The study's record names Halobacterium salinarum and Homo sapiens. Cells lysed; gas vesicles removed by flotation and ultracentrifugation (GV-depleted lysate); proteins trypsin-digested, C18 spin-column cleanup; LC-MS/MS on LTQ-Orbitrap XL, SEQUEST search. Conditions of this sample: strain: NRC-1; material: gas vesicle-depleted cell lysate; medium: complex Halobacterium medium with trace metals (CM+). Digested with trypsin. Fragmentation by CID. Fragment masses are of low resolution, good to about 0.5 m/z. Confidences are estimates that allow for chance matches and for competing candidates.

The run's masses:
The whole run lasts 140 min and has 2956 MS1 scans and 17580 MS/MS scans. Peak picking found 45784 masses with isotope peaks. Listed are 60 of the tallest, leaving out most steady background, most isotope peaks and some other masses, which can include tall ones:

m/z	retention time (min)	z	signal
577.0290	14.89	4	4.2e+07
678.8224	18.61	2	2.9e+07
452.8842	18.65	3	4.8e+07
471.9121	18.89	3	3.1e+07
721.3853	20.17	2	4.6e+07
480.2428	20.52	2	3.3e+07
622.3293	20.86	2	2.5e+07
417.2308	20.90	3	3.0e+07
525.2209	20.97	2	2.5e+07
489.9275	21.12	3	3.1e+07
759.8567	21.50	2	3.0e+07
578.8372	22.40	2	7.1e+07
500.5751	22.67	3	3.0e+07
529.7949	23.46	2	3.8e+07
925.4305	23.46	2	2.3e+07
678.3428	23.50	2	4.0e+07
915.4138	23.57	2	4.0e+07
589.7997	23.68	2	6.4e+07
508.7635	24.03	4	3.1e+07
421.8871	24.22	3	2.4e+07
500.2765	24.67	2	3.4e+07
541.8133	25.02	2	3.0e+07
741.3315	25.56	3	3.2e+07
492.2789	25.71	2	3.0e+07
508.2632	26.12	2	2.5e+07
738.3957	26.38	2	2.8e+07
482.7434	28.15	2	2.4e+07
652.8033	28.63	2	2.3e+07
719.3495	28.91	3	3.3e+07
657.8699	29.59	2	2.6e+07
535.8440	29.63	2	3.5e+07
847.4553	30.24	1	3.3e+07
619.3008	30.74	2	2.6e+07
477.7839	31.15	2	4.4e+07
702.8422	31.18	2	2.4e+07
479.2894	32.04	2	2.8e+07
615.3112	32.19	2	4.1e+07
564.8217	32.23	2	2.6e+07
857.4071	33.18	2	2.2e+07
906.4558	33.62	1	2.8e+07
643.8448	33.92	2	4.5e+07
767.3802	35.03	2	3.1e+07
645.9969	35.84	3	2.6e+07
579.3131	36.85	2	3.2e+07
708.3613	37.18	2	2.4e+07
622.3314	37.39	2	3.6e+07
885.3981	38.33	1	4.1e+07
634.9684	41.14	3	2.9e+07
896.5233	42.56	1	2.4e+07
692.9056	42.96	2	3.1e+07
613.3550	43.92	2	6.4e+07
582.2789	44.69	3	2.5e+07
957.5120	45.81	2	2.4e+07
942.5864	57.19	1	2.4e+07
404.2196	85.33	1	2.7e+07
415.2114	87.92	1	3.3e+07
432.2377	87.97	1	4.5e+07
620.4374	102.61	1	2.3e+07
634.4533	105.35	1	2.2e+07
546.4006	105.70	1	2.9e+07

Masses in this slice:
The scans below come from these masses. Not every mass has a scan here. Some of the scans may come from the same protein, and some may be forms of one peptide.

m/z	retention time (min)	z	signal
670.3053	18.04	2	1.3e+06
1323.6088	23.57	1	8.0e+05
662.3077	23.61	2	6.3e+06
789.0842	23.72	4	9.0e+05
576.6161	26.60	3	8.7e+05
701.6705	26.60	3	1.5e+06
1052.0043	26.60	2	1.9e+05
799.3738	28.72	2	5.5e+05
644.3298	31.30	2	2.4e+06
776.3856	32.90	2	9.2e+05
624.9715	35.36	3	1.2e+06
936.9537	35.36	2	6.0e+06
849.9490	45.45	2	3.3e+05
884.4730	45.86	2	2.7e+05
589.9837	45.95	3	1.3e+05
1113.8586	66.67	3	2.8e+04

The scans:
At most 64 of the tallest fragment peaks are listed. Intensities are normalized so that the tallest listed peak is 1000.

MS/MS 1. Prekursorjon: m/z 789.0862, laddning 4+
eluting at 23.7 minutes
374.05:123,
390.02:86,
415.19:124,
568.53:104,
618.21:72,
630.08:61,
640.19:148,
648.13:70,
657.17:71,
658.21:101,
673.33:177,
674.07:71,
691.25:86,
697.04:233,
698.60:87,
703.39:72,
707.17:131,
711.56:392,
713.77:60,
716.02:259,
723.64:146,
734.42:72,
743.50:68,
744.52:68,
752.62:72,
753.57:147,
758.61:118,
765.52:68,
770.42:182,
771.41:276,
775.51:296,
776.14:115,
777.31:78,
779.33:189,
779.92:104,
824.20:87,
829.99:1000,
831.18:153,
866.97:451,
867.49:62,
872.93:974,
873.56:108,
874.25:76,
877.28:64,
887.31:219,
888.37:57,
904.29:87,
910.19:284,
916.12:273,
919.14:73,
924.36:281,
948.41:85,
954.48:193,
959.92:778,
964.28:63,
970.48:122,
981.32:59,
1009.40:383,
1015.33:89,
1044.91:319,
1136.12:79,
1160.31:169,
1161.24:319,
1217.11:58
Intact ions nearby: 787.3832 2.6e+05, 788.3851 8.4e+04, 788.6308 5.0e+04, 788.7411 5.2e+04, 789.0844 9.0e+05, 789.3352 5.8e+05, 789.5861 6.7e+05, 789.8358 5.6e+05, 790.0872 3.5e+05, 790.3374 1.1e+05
Rank 1: unassigned

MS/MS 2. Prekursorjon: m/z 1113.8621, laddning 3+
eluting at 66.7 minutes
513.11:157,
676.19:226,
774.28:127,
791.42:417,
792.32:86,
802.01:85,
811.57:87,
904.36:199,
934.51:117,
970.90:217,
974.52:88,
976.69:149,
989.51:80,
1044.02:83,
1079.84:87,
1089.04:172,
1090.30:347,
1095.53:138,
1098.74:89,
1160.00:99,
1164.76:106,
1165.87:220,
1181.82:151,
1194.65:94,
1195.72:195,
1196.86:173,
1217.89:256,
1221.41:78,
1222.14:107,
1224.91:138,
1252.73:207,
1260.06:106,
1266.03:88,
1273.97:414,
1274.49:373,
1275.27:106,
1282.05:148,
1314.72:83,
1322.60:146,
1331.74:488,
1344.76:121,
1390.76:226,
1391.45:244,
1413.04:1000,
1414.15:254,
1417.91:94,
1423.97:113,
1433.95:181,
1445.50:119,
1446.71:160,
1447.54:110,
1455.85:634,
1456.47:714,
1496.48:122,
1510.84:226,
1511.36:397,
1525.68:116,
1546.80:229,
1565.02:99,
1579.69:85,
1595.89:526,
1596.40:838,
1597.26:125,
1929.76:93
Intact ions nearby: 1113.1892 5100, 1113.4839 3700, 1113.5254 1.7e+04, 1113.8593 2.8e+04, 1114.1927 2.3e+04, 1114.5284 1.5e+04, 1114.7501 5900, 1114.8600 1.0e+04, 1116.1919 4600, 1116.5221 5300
Rank 1: not identified

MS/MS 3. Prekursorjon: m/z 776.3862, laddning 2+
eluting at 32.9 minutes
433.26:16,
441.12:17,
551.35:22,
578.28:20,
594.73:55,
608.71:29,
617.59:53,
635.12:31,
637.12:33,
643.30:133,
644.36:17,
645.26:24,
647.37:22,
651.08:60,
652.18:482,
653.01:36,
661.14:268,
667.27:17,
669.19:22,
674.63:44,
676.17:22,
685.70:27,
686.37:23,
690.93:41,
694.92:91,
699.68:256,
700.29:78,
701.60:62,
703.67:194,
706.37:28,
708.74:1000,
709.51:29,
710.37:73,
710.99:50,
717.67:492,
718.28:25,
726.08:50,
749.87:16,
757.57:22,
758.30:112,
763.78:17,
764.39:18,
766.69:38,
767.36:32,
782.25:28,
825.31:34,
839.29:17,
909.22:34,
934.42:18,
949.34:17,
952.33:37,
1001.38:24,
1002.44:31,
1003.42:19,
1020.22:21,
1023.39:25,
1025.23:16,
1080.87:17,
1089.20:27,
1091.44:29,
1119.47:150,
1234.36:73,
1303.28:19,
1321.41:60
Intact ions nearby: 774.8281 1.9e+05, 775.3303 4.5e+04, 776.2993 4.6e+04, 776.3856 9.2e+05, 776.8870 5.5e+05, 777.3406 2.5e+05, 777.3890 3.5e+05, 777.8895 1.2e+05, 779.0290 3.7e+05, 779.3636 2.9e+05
Rank 1: TLAENAGHDPIDSLV
Confidence in the match: 99%
Other candidates: nothing close
Protein: Thermosome subunit alpha (thsA, Q9HN70)
Fragment assignments: 643.30 y6; 644.36 y6 iso1; 652.18 b13-H2O++; 661.14 b13++; 669.19 y13++; 708.74 b14-H2O++; 717.67 b14++; 758.30 y7; 767.36 p-H2O++; 909.22 b9; 952.33 y9; 1023.39 y10; 1091.44 a11; 1119.47 b11; 1234.36 b12; 1321.41 b13

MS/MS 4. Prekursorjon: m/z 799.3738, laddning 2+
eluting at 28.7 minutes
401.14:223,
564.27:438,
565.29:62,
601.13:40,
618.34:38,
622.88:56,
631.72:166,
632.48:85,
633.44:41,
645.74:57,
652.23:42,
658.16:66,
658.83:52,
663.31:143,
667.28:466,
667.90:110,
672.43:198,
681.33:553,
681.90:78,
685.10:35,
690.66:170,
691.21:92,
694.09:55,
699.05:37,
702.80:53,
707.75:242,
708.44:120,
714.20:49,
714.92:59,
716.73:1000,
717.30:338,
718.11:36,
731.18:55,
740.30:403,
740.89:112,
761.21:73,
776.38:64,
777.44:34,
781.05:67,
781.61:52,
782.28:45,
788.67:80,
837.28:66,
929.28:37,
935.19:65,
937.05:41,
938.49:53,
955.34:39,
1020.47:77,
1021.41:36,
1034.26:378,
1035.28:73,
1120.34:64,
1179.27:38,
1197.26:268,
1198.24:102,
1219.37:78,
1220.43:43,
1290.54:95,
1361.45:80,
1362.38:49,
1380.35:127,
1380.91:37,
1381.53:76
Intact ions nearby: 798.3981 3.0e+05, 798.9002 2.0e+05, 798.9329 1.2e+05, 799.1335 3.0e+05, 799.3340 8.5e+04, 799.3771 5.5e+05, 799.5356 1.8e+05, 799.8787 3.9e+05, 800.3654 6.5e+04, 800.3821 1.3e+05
Rank 1: YADEVDEIVYPER
Confidence in the match: 98%
Other candidates: nothing close
Protein: TRK potassium uptake system protein (trkA6, Q9HNV8)
Fragment assignments: 401.14 y3; 564.27 y4; 565.29 y4 iso1; 663.31 y5; 776.38 y6; 777.44 y6 iso1; 935.19 b8; 1020.47 y8; 1021.41 y8 iso1; 1034.26 b9; 1035.28 b9 iso1; 1197.26 b10; 1198.24 b10 iso1

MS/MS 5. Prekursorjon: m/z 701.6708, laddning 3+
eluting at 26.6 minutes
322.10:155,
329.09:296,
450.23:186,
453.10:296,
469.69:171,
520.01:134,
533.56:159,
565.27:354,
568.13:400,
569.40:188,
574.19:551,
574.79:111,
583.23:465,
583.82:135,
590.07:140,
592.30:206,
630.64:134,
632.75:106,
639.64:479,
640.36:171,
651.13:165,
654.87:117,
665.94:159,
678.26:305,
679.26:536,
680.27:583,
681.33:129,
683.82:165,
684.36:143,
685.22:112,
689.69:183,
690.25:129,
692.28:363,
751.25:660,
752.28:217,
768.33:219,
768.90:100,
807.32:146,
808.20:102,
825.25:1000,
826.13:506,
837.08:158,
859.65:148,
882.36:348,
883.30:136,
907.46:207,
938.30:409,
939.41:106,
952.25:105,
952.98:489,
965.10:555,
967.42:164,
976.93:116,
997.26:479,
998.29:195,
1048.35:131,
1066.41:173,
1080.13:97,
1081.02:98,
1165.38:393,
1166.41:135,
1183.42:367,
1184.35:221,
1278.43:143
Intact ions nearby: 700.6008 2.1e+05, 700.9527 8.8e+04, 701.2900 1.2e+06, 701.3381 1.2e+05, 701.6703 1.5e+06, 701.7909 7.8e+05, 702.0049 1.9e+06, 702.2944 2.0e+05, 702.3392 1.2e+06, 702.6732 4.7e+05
Rank 1: VVTNEDHAVTVIEQDYDR
Confidence in the match: 99%
Other candidates: nothing close
Protein: TRK potassium uptake system protein (trkA6, Q9HNV8)
Fragment assignments: 453.10 y3; 469.69 y7++; 533.56 b10++; 568.13 y4; 574.19 b11-H2O++; 583.23 b11++; 639.64 b12++; 654.87 y11++; 768.33 b14++; 825.25 y6; 826.13 y6 iso1; 907.46 b16++; 938.30 y7; 939.41 y7 iso1; 952.98 y16++; 965.10 b17++; 1066.41 b10; 1165.38 b11; 1166.41 b11 iso1; 1278.43 b12

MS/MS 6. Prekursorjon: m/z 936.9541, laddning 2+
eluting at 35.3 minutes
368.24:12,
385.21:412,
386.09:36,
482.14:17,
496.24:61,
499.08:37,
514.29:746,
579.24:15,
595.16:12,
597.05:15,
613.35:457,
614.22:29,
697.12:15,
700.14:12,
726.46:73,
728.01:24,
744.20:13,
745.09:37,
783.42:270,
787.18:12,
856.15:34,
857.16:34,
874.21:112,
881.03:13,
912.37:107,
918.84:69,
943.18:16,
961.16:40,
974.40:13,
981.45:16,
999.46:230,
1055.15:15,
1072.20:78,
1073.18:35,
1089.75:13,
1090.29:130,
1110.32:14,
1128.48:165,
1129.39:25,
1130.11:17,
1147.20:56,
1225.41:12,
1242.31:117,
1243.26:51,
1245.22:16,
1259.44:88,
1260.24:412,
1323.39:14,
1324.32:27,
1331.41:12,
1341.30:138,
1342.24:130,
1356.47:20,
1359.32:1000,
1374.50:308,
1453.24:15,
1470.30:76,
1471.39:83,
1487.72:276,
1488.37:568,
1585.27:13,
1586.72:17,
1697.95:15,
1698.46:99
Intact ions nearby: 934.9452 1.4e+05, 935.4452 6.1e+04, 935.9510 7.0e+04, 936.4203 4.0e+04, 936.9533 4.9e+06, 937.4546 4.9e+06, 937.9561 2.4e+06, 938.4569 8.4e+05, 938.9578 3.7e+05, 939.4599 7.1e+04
Rank 1: NGDVIDMESEGIVEPLR
Confidence in the match: 99%
Other candidates: nothing close
Protein: Thermosome subunit alpha (thsA, Q9HN70)
Fragment assignments: 385.21 y3; 496.24 y4-H2O; 499.08 b5; 514.29 y4; 613.35 y5; 726.46 y6; 728.01 b7-NH3; 745.09 b7; 783.42 y7; 856.15 b8-H2O; 857.16 b8-NH3; 874.21 b8; 912.37 y8; 961.16 b9; 999.46 y9; 1072.20 b10-H2O; 1090.29 b10; 1128.48 y10; 1147.20 b11; 1242.31 b12-H2O; 1259.44 y11; 1260.24 b12; 1341.30 b13-H2O; 1342.24 b13-H2O iso1; 1359.32 b13; 1374.50 y12; 1471.39 b14-NH3; 1487.72 y13; 1488.37 b14; 1698.46 b16

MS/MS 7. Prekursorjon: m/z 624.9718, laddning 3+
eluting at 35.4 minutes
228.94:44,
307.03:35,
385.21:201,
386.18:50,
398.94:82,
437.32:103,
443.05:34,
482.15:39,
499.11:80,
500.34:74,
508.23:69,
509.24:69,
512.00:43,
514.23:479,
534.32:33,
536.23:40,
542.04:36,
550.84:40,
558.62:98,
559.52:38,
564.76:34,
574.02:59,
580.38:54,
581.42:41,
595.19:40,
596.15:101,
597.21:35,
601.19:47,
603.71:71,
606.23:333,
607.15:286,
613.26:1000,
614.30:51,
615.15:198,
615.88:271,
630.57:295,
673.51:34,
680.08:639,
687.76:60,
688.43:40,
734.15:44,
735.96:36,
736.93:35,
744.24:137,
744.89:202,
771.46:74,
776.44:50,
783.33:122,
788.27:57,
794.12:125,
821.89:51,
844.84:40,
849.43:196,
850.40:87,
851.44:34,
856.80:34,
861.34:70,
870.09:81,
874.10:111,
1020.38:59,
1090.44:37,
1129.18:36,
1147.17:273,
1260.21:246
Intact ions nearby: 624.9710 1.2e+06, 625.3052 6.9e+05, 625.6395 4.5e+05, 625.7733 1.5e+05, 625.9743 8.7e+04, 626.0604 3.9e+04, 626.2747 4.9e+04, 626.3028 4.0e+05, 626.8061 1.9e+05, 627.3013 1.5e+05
Same neutral mass as scan 6, at another charge and at about the same time. Recurring here: scan 6's b8, b10, b11, b12, y3, y4, y5 and y7.
Rank 1: NGDVIDMESEGIVEPLR
Confidence in the match: 99%
Other candidates: nothing close
Protein: Thermosome subunit alpha (thsA, Q9HN70)
Fragment assignments: 385.21 y3; 437.32 b8++; 482.15 b5-NH3; 499.11 b5; 514.23 y4; 564.76 y10++; 595.19 y5-H2O; 596.15 b6-H2O or y5-NH3; 613.26 y5; 630.57 b12++ or y11++; 680.08 b13++; 687.76 y12++; 744.24 y13++; 783.33 y7; 794.12 y14++; 874.10 b8; 1090.44 b10; 1147.17 b11; 1260.21 b12

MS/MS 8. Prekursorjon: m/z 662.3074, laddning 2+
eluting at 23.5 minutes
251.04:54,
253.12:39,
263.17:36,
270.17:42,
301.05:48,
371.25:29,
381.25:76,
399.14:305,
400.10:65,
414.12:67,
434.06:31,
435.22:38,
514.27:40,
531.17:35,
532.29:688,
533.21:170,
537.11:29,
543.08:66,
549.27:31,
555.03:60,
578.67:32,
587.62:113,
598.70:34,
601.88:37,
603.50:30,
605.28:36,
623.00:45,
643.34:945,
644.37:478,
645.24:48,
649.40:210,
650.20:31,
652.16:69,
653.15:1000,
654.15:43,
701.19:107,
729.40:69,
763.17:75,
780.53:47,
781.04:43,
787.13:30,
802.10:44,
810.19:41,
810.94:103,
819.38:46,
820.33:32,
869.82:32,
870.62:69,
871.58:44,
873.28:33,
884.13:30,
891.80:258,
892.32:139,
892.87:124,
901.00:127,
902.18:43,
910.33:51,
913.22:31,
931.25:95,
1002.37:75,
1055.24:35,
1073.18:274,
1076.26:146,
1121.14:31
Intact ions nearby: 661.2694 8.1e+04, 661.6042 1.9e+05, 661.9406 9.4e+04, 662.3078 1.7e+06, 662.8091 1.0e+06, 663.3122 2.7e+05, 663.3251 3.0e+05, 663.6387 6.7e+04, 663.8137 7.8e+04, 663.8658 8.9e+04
Rank 1: TQAIESATEAATM
Confidence in the match: 99%
Other candidates: nothing close
Protein: Thermosome subunit alpha (thsA, Q9HN70)
Fragment assignments: 251.04 y2; 301.05 b3; 414.12 b4; 543.08 b5; 653.15 p-H2O++; 701.19 b7; 763.17 y8-H2O; 892.32 y9-H2O; 910.33 y9; 913.22 b9-H2O; 931.25 b9; 1002.37 b10; 1076.26 y11-H2O

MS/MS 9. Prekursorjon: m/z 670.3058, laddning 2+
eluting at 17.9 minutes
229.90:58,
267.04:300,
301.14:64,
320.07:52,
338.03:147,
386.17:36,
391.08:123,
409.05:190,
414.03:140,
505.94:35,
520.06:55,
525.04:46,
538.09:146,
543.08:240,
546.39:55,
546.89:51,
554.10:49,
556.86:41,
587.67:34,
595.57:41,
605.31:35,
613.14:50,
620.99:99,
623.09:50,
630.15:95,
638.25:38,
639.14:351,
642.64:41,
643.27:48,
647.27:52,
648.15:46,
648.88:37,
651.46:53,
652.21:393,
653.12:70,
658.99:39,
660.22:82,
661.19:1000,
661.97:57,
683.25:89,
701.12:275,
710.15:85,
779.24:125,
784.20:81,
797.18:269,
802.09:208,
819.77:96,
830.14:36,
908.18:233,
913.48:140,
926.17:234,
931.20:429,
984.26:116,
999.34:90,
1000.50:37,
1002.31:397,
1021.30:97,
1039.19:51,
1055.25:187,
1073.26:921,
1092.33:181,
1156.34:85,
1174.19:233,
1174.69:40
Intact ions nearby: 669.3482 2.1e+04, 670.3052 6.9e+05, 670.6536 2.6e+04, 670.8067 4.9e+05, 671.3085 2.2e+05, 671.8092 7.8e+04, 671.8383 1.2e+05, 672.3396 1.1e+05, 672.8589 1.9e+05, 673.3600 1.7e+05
Relative to scan 8, this peptide measures about 16.00 Da heavier. Shared peaks include scan 8's b3, b4, b5, b7, b9 and b10. Shifted by that mass: that scan's y2 to 267.04, y9 to 926.17.
Rank 1: TQAIESATEAATM[Oxidation]
Confidence in the match: 99%
Other candidates: nothing close
Protein: Thermosome subunit alpha (thsA, Q9HN70)
Fragment assignments: 229.90 b2; 267.04 y2; 301.14 b3; 320.07 y3-H2O; 338.03 y3; 386.17 a4; 391.08 y4-H2O; 409.05 y4; 414.03 b4; 520.06 y5-H2O; 525.04 b5-H2O; 538.09 y5; 543.08 b5; 613.14 b6-NH3; 620.99 y6-H2O; 630.15 b6; 639.14 y6; 661.19 p-H2O++; 683.25 b7-H2O; 701.12 b7; 710.15 y7; 779.24 y8-H2O; 784.20 b8-H2O; 797.18 y8; 802.09 b8; 908.18 y9-H2O; 926.17 y9; 931.20 b9; 984.26 b10-H2O; 1002.31 b10; 1021.30 y10-H2O; 1039.19 y10; 1055.25 b11-H2O; 1073.26 b11; 1092.33 y11-H2O; 1156.34 b12-H2O; 1174.19 b12

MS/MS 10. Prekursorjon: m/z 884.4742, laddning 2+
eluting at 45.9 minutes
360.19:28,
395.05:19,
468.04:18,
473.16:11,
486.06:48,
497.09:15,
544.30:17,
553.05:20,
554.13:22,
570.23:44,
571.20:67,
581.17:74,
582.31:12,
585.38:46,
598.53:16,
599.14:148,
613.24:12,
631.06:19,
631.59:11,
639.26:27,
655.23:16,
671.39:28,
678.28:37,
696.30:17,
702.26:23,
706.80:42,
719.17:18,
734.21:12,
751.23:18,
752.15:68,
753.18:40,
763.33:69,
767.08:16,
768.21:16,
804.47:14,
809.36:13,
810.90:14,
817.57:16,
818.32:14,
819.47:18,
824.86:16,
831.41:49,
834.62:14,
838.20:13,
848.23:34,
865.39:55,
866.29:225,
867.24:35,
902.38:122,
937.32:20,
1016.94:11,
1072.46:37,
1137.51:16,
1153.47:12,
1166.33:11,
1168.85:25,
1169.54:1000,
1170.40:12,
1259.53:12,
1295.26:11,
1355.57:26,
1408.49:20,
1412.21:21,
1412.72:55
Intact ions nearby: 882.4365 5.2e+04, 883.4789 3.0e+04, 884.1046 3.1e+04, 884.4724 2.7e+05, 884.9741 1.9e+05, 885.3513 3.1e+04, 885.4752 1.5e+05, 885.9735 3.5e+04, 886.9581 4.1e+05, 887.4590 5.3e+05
Rank 1: ELIGWPGIAEASAIAGGR
Confidence in the match: 99%
Other candidates: nothing close
Protein: Cobalamin biosynthesis (cbiG, Q9HPN1)
Fragment assignments: 360.19 y4; 571.20 a5; 581.17 b5-H2O; 582.31 b5-H2O iso1; 585.38 y13++; 599.14 b5; 702.26 y8; 706.80 y15++; 763.33 y16++; 831.41 y9; 848.23 b8-H2O; 866.29 b8; 867.24 b8 iso1; 902.38 y10; 1072.46 y12; 1169.54 y13; 1170.40 y13 iso1; 1355.57 y14; 1412.72 y15

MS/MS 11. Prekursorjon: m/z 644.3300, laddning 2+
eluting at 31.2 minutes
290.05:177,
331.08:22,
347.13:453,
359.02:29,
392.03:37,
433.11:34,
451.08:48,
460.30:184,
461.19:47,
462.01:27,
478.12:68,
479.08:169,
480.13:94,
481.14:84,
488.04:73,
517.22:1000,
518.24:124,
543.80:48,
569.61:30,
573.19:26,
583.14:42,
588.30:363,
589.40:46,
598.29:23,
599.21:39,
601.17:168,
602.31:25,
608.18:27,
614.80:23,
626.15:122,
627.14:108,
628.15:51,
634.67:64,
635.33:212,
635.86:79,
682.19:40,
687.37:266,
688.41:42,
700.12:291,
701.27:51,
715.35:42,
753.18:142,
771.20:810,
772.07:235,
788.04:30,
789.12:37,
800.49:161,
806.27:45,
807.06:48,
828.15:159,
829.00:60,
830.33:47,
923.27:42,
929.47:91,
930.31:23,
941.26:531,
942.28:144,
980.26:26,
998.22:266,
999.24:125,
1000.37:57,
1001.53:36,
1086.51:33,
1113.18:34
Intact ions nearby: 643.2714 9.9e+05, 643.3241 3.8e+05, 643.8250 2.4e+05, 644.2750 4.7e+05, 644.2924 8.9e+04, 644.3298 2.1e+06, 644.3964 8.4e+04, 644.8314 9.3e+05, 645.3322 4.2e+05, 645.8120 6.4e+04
Rank 1: DTAAEIVAGIGDR
Confidence in the match: 99%
Other candidates: nothing close
Protein: Cobalamin biosynthesis (cbiG, Q9HPN1)
Fragment assignments: 290.05 y2; 331.08 a4; 347.13 y3; 359.02 b4; 460.30 y4; 461.19 y4 iso1; 488.04 b5; 517.22 y5; 518.24 y5 iso1; 573.19 a6; 583.14 b6-H2O; 588.30 y6; 589.40 y6 iso1; 601.17 b6; 602.31 b6 iso1; 635.33 p-H2O++; 682.19 b7-H2O; 687.37 y7; 688.41 y7 iso1; 700.12 b7; 701.27 b7 iso1; 753.18 b8-H2O; 771.20 b8; 772.07 b8 iso1; 800.49 y8; 828.15 b9; 829.00 b9 iso1; 923.27 b10-H2O; 929.47 y9; 930.31 y9 iso1; 941.26 b10; 942.28 b10 iso1; 998.22 b11; 999.24 b11 iso1

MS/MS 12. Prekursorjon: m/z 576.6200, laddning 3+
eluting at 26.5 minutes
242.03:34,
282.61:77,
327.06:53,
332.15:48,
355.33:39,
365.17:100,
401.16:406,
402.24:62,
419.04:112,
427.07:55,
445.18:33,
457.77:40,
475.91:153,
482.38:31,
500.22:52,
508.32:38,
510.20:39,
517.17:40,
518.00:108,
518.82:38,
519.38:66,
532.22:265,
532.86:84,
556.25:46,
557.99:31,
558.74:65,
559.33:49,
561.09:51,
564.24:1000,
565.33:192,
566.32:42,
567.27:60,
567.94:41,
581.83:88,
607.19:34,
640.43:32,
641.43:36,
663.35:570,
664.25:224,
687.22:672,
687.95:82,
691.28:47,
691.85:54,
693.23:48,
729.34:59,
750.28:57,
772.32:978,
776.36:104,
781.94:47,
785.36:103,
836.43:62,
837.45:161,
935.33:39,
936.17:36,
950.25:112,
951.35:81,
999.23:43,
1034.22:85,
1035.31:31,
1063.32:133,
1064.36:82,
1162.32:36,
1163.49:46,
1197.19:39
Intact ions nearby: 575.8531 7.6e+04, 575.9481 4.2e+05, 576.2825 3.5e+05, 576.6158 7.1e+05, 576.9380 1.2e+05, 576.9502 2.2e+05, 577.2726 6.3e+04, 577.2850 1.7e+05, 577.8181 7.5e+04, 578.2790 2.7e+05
Rank 1: KYADEVDEIVYPER with an M+2 precursor
Confidence in the match: 70%
Other candidates: nothing close
Protein: TRK potassium uptake system protein (trkA6, Q9HNV8), if the peptide is right
Fragment assignments: 282.61 y4++; 332.15 y5++; 401.16 y3; 402.24 y3 iso1; 475.91 b8++; 532.22 b9++; 564.24 y4; 565.33 y4 iso1; 581.83 b10++; 607.19 b5; 663.35 y5 or b11++; 776.36 y6; 950.25 b8; 951.35 b8 iso1; 1063.32 b9; 1064.36 b9 iso1

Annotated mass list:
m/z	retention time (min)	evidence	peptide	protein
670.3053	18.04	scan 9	TQAIESATEAATM[Oxidation]	thsA
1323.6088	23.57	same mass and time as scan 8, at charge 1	TQAIESATEAATM	thsA
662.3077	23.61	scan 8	TQAIESATEAATM	thsA
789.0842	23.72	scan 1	unknown	-
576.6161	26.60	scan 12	KYADEVDEIVYPER with an M+2 precursor (uncertain)	trkA6, if the peptide is right
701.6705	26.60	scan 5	VVTNEDHAVTVIEQDYDR	trkA6
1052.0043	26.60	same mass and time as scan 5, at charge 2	VVTNEDHAVTVIEQDYDR	trkA6
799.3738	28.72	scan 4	YADEVDEIVYPER	trkA6
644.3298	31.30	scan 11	DTAAEIVAGIGDR	cbiG
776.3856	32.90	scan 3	TLAENAGHDPIDSLV	thsA
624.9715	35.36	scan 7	NGDVIDMESEGIVEPLR	thsA
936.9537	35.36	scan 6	NGDVIDMESEGIVEPLR	thsA
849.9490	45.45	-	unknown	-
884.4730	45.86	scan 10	ELIGWPGIAEASAIAGGR	cbiG
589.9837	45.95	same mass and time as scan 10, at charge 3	ELIGWPGIAEASAIAGGR	cbiG
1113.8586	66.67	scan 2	unknown	-

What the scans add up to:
- Scans 3, 6, 7, 8 and 9: 3 peptides of Thermosome subunit alpha (thsA, Q9HN70). These scans cover residues 447-461, 480-496 and 499-511 of its 562 residues.
- Scans 4 and 5: 2 peptides of TRK potassium uptake system protein (trkA6, Q9HNV8). These scans cover residues 52-69 and 142-154 of its 259 residues. Scan 12 may belong here too.
- Scans 10 and 11: 2 peptides of Cobalamin biosynthesis (cbiG, Q9HPN1). These scans cover residues 39-51 and 287-304 of its 325 residues.